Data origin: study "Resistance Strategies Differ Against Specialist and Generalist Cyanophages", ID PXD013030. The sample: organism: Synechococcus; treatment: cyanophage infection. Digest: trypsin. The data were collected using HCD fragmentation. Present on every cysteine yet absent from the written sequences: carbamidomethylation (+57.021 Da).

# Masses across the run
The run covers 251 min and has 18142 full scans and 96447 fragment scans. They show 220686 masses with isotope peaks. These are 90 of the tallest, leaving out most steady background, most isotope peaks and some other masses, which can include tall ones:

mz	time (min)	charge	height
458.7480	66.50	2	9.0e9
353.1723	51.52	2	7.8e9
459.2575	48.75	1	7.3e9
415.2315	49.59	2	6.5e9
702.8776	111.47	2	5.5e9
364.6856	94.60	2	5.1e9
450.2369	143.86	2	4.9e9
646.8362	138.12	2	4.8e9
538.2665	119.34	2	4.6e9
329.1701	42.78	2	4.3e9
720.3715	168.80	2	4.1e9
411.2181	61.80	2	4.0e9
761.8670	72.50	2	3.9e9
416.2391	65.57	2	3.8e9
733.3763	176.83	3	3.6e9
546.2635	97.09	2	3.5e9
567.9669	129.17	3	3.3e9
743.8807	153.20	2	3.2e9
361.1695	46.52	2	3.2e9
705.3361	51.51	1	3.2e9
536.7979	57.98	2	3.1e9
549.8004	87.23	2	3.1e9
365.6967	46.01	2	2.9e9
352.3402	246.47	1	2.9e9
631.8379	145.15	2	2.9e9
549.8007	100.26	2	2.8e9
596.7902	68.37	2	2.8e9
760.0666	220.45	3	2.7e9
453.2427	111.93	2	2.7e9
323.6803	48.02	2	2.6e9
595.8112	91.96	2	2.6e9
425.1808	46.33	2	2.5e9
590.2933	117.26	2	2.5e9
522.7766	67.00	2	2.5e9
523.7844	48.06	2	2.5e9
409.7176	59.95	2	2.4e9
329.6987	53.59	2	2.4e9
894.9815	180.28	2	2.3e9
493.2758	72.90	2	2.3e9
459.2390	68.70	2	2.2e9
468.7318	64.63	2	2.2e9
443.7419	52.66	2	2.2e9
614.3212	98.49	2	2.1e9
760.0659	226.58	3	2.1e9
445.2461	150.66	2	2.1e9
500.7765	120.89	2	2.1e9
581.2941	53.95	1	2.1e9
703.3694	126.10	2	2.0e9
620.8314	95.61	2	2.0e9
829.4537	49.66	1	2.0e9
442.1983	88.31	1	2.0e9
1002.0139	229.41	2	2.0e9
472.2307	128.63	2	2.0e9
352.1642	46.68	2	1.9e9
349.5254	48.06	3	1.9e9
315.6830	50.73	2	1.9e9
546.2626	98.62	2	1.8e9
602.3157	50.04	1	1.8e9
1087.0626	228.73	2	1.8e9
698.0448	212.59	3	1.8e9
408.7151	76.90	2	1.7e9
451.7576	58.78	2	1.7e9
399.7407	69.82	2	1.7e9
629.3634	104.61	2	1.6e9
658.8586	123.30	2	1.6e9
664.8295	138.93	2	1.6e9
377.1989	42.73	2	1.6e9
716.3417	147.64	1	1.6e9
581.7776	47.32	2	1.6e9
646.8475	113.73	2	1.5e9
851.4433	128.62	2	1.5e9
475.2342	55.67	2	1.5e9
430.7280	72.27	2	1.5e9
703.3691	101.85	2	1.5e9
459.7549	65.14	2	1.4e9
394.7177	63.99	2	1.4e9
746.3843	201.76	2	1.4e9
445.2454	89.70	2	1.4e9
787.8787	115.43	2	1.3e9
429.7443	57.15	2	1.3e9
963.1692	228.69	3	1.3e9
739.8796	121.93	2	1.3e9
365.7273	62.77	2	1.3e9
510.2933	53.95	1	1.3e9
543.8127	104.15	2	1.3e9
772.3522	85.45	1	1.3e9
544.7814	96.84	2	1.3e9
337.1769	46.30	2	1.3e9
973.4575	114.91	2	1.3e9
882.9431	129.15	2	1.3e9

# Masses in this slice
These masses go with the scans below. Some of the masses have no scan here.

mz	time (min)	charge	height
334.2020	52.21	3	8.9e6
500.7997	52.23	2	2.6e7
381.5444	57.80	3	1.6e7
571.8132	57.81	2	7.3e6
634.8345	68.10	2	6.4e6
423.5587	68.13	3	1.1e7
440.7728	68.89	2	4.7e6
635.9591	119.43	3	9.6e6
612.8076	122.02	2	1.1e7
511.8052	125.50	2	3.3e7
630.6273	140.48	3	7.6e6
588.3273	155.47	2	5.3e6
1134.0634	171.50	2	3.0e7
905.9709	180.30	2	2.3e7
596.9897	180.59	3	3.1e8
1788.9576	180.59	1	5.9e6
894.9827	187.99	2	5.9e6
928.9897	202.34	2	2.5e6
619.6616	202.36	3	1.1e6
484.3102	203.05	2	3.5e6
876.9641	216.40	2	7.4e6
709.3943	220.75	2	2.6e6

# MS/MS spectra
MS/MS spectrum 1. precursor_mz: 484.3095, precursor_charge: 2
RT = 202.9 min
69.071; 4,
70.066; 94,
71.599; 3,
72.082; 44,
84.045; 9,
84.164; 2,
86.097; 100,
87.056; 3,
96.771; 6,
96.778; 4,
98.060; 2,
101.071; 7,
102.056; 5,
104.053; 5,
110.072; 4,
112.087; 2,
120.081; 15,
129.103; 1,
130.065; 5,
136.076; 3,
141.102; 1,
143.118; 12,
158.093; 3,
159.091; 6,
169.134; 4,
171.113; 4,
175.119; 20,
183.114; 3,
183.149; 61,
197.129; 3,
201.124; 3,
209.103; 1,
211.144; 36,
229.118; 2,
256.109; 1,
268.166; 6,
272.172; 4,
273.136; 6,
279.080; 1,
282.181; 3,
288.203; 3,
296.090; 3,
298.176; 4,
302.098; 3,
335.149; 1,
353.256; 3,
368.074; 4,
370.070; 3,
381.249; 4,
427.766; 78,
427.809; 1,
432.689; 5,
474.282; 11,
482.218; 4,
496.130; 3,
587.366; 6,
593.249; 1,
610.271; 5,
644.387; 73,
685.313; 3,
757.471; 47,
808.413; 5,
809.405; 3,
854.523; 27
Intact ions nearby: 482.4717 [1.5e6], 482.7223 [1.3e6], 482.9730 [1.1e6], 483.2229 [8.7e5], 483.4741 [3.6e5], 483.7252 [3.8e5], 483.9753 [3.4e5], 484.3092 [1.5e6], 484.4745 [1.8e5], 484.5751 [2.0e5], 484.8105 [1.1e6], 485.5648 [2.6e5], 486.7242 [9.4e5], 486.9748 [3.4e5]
Top candidate: PLLGWLIR (50%); or LPLGWLIR (45%)
These differ by one swap of neighbours.
Ion assignments (top candidate): y1 at 175.12; y2 at 288.20; y4 at 587.37; y5 at 644.39; y6 at 757.47; b2 at 211.14; b4 at 381.25; y1-NH3 at 158.09; a2 at 183.15; a4 at 353.26; LG-CO internal at 143.12; LG internal at 171.11; Imm-P at 70.07; Imm-L/I at 86.10; Imm-R-NH3 at 112.09; Imm-W at 159.09

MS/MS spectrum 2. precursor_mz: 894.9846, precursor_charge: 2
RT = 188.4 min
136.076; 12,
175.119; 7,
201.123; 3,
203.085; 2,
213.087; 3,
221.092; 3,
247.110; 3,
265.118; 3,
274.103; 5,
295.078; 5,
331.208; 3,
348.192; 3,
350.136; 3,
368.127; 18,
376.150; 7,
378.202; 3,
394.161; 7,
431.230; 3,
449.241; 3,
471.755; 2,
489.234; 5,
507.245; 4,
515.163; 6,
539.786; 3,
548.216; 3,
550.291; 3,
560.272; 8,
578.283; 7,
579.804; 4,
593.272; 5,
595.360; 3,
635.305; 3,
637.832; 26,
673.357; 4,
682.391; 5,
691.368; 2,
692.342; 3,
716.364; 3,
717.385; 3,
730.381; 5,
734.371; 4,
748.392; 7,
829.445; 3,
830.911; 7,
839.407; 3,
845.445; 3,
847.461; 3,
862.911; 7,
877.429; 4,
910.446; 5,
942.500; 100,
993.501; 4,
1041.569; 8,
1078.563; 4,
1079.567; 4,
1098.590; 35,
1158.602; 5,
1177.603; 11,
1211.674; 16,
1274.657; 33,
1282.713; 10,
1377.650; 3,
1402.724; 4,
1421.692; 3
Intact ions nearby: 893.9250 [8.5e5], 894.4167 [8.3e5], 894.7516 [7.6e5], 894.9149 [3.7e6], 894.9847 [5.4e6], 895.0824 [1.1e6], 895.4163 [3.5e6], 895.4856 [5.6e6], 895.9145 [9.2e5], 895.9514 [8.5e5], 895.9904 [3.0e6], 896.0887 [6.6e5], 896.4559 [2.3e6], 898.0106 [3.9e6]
Top candidate: ETYLALGVPGASVAEGVR (99%)
Ion assignments: y1 at 175.12; y3 at 331.21; y7 at 717.39; y9 at 845.45; y10 at 942.50; y10^2+ at 471.76; y11 at 1041.57; y12 at 1098.59; y13 at 1211.67; y14 at 1282.71; b3 at 394.16; b4 at 507.25; b5 at 578.28; b6 at 691.37; b7 at 748.39; b8 at 847.46; b2-H2O at 213.09; b3-H2O at 376.15; b4-H2O at 489.23; b5-H2O at 560.27; b6-H2O at 673.36; b7-H2O at 730.38; b8-H2O at 829.45; a5 at 550.29; TY internal at 265.12; YLA internal at 348.19; TYL internal at 378.20; TYLA internal at 449.24; Imm-Y at 136.08

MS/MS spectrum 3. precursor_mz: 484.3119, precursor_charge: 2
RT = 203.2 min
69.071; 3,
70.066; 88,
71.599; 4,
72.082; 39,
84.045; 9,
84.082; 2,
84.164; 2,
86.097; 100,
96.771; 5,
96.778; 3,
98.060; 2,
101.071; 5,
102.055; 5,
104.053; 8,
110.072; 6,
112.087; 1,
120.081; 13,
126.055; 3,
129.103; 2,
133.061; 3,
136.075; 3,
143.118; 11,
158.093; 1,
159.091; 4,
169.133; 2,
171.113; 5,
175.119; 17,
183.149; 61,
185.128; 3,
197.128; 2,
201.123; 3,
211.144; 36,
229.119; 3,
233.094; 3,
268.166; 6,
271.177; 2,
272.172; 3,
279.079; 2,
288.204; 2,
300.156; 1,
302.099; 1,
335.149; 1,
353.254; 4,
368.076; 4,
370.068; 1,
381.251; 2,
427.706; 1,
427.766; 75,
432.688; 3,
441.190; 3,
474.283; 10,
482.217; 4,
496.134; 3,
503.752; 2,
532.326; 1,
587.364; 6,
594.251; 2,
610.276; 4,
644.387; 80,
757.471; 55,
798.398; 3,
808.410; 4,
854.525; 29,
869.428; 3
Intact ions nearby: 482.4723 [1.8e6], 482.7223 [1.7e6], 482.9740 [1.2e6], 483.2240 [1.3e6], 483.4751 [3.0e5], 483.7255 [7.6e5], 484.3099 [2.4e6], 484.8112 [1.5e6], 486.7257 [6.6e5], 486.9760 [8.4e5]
Top candidate: LPLGWLIR (40%); or PLLGWLIR (35%); or something else (25%)
These differ by one swap of neighbours.
Ion assignments (top candidate): y1 at 175.12; y2 at 288.20; y4 at 587.36; y5 at 644.39; y6 at 757.47; y7 at 854.53; y7^2+ at 427.77; b2 at 211.14; b4 at 381.25; y1-NH3 at 158.09; y2-NH3 at 271.18; a2 at 183.15; a4 at 353.25; LG-CO internal at 143.12; LG internal at 171.11; PLG internal at 268.17; Imm-P at 70.07; Imm-L/I at 86.10; Imm-R-NH3 at 112.09; Imm-W at 159.09

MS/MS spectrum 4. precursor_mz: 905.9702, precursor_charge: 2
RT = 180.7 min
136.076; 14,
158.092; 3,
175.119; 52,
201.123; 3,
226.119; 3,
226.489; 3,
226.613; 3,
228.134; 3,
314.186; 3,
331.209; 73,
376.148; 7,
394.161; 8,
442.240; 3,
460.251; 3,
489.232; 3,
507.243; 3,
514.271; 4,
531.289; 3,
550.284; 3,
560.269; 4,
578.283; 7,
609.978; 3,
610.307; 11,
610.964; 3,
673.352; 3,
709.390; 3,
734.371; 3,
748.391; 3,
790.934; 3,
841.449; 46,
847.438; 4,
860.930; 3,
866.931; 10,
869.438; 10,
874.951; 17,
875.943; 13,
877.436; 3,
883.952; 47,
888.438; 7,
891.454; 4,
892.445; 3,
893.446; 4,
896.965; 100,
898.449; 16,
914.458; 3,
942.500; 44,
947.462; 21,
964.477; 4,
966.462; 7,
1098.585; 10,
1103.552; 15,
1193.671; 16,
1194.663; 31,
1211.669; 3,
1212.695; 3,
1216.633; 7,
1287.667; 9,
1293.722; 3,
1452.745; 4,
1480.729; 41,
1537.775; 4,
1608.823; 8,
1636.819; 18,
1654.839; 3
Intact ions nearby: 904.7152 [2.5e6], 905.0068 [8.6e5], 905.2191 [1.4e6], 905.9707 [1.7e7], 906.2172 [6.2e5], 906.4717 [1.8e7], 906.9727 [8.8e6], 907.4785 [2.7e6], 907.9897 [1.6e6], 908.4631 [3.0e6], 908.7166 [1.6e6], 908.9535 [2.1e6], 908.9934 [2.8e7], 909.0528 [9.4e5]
Top candidate: unidentified

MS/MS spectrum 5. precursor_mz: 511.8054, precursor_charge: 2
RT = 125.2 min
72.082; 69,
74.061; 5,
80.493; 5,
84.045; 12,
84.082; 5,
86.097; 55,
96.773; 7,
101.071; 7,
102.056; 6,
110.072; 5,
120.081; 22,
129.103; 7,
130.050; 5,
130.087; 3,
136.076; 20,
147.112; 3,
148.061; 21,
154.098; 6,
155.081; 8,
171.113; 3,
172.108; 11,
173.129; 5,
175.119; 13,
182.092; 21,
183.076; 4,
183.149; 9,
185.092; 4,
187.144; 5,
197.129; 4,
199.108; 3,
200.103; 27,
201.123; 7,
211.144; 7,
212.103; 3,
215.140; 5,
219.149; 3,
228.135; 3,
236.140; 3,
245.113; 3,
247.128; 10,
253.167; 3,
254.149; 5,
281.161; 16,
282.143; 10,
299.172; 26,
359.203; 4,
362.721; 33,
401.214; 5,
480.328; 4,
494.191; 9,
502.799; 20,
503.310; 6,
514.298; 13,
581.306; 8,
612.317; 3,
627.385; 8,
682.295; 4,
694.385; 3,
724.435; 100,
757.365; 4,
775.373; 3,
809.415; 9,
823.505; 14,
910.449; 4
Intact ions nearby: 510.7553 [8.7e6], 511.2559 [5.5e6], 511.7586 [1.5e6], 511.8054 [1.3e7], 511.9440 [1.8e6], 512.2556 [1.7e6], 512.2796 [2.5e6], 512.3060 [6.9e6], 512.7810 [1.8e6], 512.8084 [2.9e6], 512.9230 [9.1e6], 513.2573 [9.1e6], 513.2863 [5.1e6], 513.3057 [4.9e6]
Top candidate: QAVPLLRPE (99%)
Ion assignments: y1 at 148.06; y2 at 245.11; y3 at 401.21; y4 at 514.30; y5 at 627.39; y6 at 724.44; y6^2+ at 362.72; y7 at 823.51; b2 at 200.10; b3 at 299.17; y1-H2O at 130.05; b2-H2O at 182.09; b2-NH3 at 183.08; b3-H2O at 281.16; b3-NH3 at 282.14; a1 at 101.07; a2 at 172.11; precursor-H2O^2+ at 502.80; AV internal at 171.11; PL-CO internal at 183.15; VP internal at 197.13; PL internal at 211.14; PLLR internal at 480.33; Imm-V at 72.08; Imm-E-H2O at 84.05; Imm-L/I at 86.10; Imm-E at 102.06

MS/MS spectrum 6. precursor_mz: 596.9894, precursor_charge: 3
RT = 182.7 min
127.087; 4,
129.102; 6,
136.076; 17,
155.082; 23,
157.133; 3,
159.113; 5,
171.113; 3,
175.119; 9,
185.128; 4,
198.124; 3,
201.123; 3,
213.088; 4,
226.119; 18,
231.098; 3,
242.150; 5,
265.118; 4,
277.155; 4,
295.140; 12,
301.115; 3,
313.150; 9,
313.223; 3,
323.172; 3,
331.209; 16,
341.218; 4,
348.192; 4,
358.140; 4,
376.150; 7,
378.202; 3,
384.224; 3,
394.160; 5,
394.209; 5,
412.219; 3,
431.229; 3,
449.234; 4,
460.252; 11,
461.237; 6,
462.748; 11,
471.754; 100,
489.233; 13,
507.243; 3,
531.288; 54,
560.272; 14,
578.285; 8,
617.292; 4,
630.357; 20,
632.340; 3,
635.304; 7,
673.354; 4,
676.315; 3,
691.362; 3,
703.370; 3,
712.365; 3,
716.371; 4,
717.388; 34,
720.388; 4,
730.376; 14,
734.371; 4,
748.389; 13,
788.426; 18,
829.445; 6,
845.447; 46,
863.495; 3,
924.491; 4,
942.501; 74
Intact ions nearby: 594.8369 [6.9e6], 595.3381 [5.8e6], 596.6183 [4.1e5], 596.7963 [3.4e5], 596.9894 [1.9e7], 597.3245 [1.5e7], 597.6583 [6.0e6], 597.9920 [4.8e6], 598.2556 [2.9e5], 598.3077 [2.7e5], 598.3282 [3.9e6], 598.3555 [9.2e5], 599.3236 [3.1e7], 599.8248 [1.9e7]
The same neutral mass as scan 2, in a different charge state, but 6 min earlier. Shared peaks include scan 2's b6, b7, y1, y3, y7, y9, y10 and y10^2+.
Top candidate: ETYLALGVPGASVAEGVR (99%)
Ion assignments: y1 at 175.12; y3 at 331.21; y4 at 460.25; y5 at 531.29; y6 at 630.36; y7 at 717.39; y8 at 788.43; y9 at 845.45; y10 at 942.50; y10^2+ at 471.75; b2 at 231.10; b3 at 394.16; b4 at 507.24; b5 at 578.29; b6 at 691.36; b7 at 748.39; y10-H2O at 924.49; y10-H2O^2+ at 462.75; b2-H2O at 213.09; b3-H2O at 376.15; b4-H2O at 489.23; b5-H2O at 560.27; b6-H2O at 673.35; b7-H2O at 730.38; b8-H2O at 829.45; a7 at 720.39; PG-CO internal at 127.09; PG internal at 155.08; LA-CO internal at 157.13; LG internal at 171.11; LA internal at 185.13; PGA internal at 226.12; ALG internal at 242.15; TY internal at 265.12; YL internal at 277.16; PGAS internal at 313.15; ALGV internal at 341.22; YLA internal at 348.19; TYL internal at 378.20; PGASV internal at 412.22; Imm-Y at 136.08

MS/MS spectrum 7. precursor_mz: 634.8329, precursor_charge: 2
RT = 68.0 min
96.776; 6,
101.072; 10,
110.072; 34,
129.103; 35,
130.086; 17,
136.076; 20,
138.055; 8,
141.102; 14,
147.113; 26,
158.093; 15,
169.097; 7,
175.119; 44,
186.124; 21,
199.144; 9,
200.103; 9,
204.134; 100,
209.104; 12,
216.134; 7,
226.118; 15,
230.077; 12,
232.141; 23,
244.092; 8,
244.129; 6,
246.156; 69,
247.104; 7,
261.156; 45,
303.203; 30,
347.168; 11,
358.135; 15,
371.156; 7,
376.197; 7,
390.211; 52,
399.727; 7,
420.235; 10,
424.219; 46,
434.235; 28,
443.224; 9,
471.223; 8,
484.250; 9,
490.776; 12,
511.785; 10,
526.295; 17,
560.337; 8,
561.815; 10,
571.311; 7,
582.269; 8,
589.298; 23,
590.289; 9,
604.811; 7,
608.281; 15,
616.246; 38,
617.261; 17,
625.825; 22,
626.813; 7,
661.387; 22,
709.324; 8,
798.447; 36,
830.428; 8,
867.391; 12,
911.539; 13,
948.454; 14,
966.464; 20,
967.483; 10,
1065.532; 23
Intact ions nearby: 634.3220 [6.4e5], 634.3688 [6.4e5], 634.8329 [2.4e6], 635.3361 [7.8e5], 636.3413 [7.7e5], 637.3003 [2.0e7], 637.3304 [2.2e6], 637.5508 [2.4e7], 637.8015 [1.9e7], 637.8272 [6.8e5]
Top candidate: GGDQLHTGTVVGK (99%)
Ion assignments: y1 at 147.11; y2 at 204.13; y3 at 303.20; y6 at 560.34; y7 at 661.39; y8 at 798.45; y8^2+ at 399.73; y9 at 911.54; b3 at 230.08; b4 at 358.14; b5 at 471.22; b6 at 608.28; b7 at 709.32; b9 at 867.39; b10 at 966.46; b11 at 1065.53; y1-H2O at 129.10; y1-NH3 at 130.09; y2-H2O at 186.12; y10-NH3^2+ at 511.79; b10-H2O at 948.45; a5 at 443.22; precursor-H2O^2+ at 625.83; Imm-Q at 101.07; Imm-H at 110.07

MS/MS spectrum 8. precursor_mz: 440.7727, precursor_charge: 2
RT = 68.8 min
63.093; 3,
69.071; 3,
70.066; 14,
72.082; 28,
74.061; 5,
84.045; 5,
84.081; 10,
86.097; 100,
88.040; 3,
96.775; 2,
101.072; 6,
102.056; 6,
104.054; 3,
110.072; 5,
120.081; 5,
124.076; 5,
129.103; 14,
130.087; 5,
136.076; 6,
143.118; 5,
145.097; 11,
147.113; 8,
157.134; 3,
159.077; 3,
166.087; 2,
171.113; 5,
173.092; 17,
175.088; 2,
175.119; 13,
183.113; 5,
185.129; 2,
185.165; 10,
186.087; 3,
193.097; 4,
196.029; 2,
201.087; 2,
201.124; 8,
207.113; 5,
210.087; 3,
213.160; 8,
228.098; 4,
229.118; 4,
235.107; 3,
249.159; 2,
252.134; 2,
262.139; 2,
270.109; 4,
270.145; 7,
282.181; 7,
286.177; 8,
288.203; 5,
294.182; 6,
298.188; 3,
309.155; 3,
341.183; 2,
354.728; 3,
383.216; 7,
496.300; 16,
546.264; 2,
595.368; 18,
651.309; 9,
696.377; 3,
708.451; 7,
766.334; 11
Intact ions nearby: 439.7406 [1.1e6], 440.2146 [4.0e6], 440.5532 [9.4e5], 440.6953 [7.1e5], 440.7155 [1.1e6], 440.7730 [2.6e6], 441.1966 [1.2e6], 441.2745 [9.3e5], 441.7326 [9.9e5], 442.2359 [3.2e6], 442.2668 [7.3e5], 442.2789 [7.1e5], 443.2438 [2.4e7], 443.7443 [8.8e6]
Top candidate: TAIVIAHR (90%); or TALVIAHR (10%)
Mass alone cannot separate the I and L versions.
Ion assignments (top candidate): y1 at 175.12; y3 at 383.22; y4 at 496.30; y5 at 595.37; y5^2+ at 298.19; y6 at 708.45; y6^2+ at 354.73; b2 at 173.09; b3 at 286.18; a1 at 74.06; a2 at 145.10; AI-CO internal at 157.13; AI internal at 185.13; IV-CO internal at 185.17; IV internal at 213.16; Imm-V at 72.08; Imm-L/I at 86.10; Imm-H at 110.07

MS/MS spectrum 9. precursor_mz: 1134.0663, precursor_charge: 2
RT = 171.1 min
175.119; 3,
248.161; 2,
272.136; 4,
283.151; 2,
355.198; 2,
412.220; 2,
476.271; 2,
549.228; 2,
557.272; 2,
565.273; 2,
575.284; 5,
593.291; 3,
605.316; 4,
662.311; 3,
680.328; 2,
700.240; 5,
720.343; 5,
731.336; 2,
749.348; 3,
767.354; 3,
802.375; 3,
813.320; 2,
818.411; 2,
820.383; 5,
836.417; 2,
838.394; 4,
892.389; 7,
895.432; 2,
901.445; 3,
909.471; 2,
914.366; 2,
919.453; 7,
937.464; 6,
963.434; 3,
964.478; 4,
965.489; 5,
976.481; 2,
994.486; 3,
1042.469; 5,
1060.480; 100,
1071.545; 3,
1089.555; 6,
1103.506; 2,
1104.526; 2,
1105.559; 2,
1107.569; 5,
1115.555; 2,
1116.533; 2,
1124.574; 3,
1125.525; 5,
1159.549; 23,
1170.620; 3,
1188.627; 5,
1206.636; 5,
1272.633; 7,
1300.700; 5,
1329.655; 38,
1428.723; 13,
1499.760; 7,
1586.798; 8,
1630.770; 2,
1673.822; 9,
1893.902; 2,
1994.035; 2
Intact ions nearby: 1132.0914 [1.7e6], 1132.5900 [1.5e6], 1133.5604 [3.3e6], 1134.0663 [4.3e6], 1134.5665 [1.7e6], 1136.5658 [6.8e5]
Top candidate: GLTTGYESAVAIPSAGDAEDLTK as its M+1 isotope (55%); or GLTTGYSEAVAIPSAGDAEDLTK as its M+1 isotope (20%); or something else (25%)
These differ by one swap of neighbours.
Ion assignments (top candidate): y2 at 248.16; y4 at 476.27; y5 at 605.32; y11 at 1103.51; y17 at 1673.82; y19 at 1893.90; b6 at 593.29; b4-H2O at 355.20; b5-H2O at 412.22; b6-H2O at 575.28; b14-H2O at 1329.66

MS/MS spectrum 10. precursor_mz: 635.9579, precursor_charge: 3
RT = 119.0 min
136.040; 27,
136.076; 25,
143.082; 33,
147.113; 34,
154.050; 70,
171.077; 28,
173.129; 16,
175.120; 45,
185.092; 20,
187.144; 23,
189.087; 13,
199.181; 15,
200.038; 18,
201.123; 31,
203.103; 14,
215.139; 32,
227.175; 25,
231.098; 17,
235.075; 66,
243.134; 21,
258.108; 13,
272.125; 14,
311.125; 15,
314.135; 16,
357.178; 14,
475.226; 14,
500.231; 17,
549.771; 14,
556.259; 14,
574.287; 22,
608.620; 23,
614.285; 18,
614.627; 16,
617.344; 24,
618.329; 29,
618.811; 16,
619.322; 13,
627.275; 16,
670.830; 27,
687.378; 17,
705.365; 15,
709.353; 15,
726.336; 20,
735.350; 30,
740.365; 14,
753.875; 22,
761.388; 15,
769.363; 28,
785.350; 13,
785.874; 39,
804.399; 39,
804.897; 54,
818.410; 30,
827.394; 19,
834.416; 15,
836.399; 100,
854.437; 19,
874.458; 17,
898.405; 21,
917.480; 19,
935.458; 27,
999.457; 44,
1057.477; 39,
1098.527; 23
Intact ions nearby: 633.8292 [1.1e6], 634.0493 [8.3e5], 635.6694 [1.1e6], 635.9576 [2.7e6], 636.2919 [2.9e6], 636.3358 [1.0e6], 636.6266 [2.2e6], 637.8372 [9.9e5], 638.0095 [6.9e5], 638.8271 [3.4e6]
Top candidate: SM(+15.99)TTELEVTEGM(+15.99)RFDK (99%)
Ion assignments: y1 at 147.11; y6 at 769.36; y7 at 898.41; y8 at 999.46; y8^2+ at 500.23; y9 at 1098.53; y9^2+ at 549.77; y10^2+ at 614.29; y11^2+ at 670.83; y12^2+ at 735.35; y13^2+ at 785.87; y14^2+ at 836.40; b2 at 235.08; y6-CH4SO at 705.37; y7-CH4SO at 834.42; y8-CH4SO at 935.46; y13-CH4SO^2+ at 753.88; y14-CH4SO^2+ at 804.40; y14-H2O^2+ at 827.39; b2-CH4SO at 171.08; b3-CH4SO at 272.13; precursor-CH4SO^3+ at 614.63; y14-CH4SO^2+ iso1 at 804.90

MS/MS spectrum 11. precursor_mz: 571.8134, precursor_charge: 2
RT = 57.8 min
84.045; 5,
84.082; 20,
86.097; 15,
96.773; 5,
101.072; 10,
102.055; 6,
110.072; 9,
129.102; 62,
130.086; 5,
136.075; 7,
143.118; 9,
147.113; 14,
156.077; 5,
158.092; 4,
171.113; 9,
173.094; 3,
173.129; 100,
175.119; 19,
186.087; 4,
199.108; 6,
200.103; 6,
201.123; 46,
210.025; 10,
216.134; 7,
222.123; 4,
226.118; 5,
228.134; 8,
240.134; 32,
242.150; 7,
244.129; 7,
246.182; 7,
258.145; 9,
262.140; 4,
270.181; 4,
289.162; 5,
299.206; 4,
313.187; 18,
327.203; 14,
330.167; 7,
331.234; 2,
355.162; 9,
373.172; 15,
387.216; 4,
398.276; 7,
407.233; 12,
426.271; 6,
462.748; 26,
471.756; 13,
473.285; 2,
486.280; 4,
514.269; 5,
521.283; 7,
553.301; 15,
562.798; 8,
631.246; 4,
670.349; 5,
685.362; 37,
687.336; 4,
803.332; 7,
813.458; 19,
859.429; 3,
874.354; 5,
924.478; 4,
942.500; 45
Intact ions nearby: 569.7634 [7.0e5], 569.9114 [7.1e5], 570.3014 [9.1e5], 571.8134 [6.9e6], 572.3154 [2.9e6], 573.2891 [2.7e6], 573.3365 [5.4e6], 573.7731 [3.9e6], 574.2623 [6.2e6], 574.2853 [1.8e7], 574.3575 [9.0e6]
Top candidate: TVEKDPALNR (98%)
Ion assignments: y1 at 175.12; y2 at 289.16; y4 at 473.29; y6 at 685.36; y7 at 813.46; y7^2+ at 407.23; y8 at 942.50; y8^2+ at 471.76; y9^2+ at 521.28; b2 at 201.12; b3 at 330.17; y1-NH3 at 158.09; y8-H2O^2+ at 462.75; a2 at 173.13; KD-CO internal at 216.13; LN internal at 228.13; EK-H2O internal at 240.13; KD internal at 244.13; EK internal at 258.15; EKD-H2O internal at 355.16; EKD internal at 373.17; Imm-E-H2O at 84.05; Imm-K-NH3 at 84.08; Imm-L/I at 86.10; Imm-E at 102.06

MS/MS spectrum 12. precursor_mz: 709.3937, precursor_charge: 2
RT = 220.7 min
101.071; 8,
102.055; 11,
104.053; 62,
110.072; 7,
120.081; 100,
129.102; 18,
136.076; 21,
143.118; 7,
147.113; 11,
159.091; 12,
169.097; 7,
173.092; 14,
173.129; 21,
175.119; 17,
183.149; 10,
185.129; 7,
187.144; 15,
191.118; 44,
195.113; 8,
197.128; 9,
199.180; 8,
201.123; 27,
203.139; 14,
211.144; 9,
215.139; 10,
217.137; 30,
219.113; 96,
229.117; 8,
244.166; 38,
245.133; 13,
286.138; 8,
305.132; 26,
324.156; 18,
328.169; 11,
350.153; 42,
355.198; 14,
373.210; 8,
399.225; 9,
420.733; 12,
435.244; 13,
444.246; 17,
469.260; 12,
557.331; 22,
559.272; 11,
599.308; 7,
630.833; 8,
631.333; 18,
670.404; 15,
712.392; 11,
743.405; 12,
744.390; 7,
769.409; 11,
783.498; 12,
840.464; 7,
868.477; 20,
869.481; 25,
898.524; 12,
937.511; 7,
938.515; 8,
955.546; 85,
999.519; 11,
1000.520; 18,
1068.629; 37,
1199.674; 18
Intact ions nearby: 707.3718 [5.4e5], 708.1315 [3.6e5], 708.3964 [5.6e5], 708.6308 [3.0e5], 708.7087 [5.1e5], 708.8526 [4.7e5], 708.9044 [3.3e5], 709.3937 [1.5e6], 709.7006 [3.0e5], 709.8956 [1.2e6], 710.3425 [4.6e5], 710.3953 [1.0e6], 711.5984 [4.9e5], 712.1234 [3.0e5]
Top candidate: FAMLGDLIIAEPK (35%); or FAMLGDLILAEPK (30%); or FAMLGDIIIAEPK (30%)
Mass alone cannot separate the I and L versions.
Ion assignments (top candidate): y1 at 147.11; y2 at 244.17; y3 at 373.21; y4 at 444.25; y5 at 557.33; y7 at 783.50; y8 at 898.52; y9 at 955.55; y10 at 1068.63; y11 at 1199.67; b2 at 219.11; b3 at 350.15; y1-H2O at 129.10; y3-H2O at 355.20; y9-NH3 at 938.52; a2 at 191.12; IA internal at 185.13; DL-CO internal at 201.12; ML-CO internal at 217.14; DL internal at 229.12; ML internal at 245.13; LGD internal at 286.14; LGDL internal at 399.23; Imm-E at 102.06; Imm-M at 104.05; Imm-F at 120.08

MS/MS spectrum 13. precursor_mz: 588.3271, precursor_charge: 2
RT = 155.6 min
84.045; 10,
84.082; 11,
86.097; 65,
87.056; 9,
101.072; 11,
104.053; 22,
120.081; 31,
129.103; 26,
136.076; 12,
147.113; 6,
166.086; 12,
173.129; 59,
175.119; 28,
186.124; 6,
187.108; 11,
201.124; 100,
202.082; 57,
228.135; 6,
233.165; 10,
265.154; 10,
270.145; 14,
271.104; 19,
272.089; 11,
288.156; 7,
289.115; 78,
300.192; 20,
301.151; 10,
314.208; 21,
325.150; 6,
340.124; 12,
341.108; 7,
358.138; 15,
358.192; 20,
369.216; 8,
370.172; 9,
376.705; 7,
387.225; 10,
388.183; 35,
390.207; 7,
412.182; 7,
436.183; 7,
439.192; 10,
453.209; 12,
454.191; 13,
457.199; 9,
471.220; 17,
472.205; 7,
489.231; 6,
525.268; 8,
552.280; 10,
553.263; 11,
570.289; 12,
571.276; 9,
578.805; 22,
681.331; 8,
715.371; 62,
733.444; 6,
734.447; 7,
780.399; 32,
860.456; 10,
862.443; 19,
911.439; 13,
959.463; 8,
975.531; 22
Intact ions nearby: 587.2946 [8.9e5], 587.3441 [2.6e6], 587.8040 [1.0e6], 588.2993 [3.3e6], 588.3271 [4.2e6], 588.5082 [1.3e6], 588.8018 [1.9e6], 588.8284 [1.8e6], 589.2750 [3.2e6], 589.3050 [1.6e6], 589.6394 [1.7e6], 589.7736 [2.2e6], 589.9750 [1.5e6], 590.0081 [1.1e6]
Top candidate: TVLFPIDQSR (98%)
Ion assignments: y1 at 175.12; y3 at 390.21; y6 at 715.37; y6^2+ at 358.19; y7 at 862.44; y8 at 975.53; b2 at 201.12; b3 at 314.21; y5-NH3^2+ at 301.15; a2 at 173.13; Imm-Q-NH3 at 84.05; Imm-L/I at 86.10; Imm-Q at 101.07; Imm-F at 120.08

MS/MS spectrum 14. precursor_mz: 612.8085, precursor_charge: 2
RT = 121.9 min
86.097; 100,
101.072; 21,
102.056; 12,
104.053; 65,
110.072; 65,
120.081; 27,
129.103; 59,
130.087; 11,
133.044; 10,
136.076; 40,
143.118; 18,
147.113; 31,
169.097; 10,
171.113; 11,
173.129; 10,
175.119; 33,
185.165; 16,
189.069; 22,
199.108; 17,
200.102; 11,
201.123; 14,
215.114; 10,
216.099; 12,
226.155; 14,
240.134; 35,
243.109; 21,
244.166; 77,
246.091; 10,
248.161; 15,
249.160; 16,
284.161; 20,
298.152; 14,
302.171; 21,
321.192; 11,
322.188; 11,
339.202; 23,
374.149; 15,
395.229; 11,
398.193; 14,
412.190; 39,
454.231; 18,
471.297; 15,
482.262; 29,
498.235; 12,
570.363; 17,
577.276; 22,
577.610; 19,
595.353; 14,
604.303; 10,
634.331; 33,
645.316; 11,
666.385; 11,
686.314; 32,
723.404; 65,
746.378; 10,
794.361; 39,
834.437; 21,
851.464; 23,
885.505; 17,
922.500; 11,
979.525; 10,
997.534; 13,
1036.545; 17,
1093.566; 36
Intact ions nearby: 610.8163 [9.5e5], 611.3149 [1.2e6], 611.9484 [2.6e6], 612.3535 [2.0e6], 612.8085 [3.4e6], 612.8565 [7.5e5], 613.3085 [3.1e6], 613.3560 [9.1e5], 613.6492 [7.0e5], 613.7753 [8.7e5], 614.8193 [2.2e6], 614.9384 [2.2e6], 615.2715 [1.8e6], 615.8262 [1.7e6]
Top candidate: MGGGAQGALSFTK (99%)
Ion assignments: y1 at 147.11; y2 at 248.16; y3 at 395.23; y4 at 482.26; y6 at 666.39; y7 at 723.40; y8 at 851.46; y9 at 922.50; y10 at 979.53; y11 at 1036.55; y12 at 1093.57; b2 at 189.07; b3 at 246.09; b5 at 374.15; y1-H2O at 129.10; y1-NH3 at 130.09; y8-NH3 at 834.44; GGGA internal at 243.11; Imm-L/I at 86.10; Imm-Q at 101.07; Imm-M at 104.05; Imm-F at 120.08

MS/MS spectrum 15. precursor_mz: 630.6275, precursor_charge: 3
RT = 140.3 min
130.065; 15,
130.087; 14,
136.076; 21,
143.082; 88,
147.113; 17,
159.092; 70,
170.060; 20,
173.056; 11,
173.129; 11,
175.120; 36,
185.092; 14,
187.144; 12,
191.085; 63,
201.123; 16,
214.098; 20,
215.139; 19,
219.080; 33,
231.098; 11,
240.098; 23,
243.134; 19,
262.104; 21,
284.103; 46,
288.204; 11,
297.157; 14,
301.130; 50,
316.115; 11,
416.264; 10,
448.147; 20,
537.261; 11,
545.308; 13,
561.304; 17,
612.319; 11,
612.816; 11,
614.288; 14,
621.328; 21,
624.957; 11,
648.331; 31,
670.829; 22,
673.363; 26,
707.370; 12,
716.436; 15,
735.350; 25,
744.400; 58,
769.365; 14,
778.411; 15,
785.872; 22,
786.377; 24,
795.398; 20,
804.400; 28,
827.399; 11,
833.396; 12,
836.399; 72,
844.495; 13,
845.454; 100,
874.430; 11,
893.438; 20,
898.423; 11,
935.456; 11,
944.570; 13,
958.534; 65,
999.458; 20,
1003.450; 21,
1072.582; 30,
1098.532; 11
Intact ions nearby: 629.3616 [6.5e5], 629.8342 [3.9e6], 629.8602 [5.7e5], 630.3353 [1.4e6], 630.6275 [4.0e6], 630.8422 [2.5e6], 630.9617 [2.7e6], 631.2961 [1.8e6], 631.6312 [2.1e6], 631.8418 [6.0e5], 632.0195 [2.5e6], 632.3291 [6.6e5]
Compared with scan 10, this peptide measures about 15.99 Da lighter. The peaks in common include that scan's y7, y8, y9, y10^2+, y11^2+, y12^2+, y13^2+ and y14^2+. Moved by the same mass: that scan's b2 to 219.08.
Top candidate: SMTTELEVTEGM(+15.99)RFDK (99%)
Ion assignments: y1 at 147.11; y6 at 769.37; y7 at 898.42; y8 at 999.46; y9 at 1098.53; y10^2+ at 614.29; y11^2+ at 670.83; y12^2+ at 735.35; y13^2+ at 785.87; y14^2+ at 836.40; b2 at 219.08; y1-NH3 at 130.09; y8-CH4SO at 935.46; y14-CH4SO^2+ at 804.40; y14-H2O^2+ at 827.40; a2 at 191.09; precursor-NH3^3+ at 624.96; y13^2+ iso1 at 786.38

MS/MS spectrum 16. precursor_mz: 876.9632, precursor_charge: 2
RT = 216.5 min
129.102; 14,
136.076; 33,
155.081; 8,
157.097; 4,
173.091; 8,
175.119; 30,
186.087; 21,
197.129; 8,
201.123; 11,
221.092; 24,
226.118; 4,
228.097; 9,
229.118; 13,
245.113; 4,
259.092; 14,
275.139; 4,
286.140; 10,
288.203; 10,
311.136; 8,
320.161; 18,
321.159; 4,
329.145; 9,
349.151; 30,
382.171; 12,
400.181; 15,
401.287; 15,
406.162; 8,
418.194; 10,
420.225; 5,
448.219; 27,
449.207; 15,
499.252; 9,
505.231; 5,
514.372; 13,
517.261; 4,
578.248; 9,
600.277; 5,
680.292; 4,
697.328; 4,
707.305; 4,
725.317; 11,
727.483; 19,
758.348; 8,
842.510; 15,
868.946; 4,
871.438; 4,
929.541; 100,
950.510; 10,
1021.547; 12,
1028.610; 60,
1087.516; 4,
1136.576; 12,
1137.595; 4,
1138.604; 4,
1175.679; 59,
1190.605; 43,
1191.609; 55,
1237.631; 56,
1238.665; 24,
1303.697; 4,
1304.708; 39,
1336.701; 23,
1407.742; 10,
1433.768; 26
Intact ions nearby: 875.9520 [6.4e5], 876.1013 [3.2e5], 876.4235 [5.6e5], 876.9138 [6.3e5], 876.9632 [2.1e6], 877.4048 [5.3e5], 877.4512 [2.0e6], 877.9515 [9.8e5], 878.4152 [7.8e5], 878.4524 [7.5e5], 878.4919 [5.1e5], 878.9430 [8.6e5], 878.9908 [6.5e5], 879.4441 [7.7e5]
Top candidate: no confident match

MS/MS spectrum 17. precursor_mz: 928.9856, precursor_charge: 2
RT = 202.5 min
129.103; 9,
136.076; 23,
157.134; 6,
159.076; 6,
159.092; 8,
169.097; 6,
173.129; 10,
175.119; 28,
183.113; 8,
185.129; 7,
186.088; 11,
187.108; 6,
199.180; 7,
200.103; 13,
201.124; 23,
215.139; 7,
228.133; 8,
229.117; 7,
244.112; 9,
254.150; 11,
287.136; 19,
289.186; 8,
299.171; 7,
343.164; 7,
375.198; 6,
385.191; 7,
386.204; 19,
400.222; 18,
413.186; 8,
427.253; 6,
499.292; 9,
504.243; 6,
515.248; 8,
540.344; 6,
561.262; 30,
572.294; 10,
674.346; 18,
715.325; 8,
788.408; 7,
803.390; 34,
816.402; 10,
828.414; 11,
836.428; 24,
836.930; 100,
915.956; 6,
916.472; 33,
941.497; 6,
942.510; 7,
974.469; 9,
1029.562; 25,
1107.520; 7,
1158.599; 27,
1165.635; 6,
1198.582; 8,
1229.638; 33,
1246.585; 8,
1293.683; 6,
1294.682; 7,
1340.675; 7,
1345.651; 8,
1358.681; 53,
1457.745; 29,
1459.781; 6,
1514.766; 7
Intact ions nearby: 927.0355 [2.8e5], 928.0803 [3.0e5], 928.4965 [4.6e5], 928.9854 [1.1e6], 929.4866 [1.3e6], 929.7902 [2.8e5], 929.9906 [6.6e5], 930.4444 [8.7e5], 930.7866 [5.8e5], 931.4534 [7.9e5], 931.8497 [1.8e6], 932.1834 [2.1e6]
Top candidate: ISAQVEAELIELGEAER (99%)
Ion assignments: y1 at 175.12; y3 at 375.20; y4 at 504.24; y5 at 561.26; y6 at 674.35; y7 at 803.39; y8 at 916.47; y9 at 1029.56; y10 at 1158.60; y11 at 1229.64; y12 at 1358.68; y13 at 1457.75; b2 at 201.12; b4 at 400.22; b5 at 499.29; b8 at 828.41; b9 at 941.50; y2-NH3 at 287.14; y12-H2O at 1340.68; b2-H2O at 183.11; b3-H2O at 254.15; a2 at 173.13; SA internal at 159.08; AQ internal at 200.10; QV internal at 228.13; VE internal at 229.12; AQV internal at 299.17; SAQV internal at 386.20; AELI internal at 427.25

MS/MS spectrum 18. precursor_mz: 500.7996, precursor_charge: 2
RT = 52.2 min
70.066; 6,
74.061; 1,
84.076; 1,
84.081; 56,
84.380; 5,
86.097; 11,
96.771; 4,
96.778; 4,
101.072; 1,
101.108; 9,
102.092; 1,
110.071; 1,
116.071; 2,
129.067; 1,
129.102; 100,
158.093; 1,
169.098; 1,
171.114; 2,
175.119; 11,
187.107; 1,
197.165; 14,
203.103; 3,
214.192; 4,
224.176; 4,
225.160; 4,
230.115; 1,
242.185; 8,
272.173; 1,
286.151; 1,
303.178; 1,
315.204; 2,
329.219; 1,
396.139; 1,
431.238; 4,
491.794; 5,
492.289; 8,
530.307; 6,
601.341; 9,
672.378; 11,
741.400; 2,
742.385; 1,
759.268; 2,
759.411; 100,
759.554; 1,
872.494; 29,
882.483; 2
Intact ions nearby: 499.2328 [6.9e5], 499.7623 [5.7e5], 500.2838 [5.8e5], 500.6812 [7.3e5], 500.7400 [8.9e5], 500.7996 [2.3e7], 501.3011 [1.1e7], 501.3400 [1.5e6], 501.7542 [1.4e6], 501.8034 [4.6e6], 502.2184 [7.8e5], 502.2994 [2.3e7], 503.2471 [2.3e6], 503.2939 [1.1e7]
Top candidate: KISAAVQQR (99%)
Ion assignments: y1 at 175.12; y2 at 303.18; y3 at 431.24; y4 at 530.31; y5 at 601.34; y6 at 672.38; y7 at 759.41; y8 at 872.49; b2 at 242.19; b3 at 329.22; y1-NH3 at 158.09; y2-NH3 at 286.15; y7-H2O at 741.40; y7-NH3 at 742.39; b2-H2O at 224.18; b2-NH3 at 225.16; a1 at 101.11; a2 at 214.19; precursor-H2O^2+ at 491.79; precursor-NH3^2+ at 492.29; AV internal at 171.11; SAA internal at 230.12; Imm-K-NH3 at 84.08; Imm-L/I at 86.10; Imm-Q at 101.07

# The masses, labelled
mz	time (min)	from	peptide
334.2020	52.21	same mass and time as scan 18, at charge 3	KISAAVQQR
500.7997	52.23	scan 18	KISAAVQQR
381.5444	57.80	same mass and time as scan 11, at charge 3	TVEKDPALNR
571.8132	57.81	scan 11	TVEKDPALNR
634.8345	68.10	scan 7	GGDQLHTGTVVGK
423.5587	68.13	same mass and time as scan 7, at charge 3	GGDQLHTGTVVGK
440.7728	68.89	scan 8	TAIVIAHR
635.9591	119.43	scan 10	SM(+15.99)TTELEVTEGM(+15.99)RFDK
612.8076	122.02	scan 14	MGGGAQGALSFTK
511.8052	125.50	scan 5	QAVPLLRPE
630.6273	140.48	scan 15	SMTTELEVTEGM(+15.99)RFDK
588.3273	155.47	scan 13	TVLFPIDQSR
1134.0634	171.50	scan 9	GLTTGYESAVAIPSAGDAEDLTK as its M+1 isotope (uncertain)
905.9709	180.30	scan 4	no label
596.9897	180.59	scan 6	ETYLALGVPGASVAEGVR
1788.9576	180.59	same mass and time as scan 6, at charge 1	ETYLALGVPGASVAEGVR
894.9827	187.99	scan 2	ETYLALGVPGASVAEGVR
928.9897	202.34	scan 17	ISAQVEAELIELGEAER
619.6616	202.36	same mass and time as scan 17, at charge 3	ISAQVEAELIELGEAER
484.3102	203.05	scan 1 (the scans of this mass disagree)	PLLGWLIR (uncertain)
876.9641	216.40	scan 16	no label
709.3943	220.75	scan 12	FAMLGDLIIAEPK (I or L uncertain)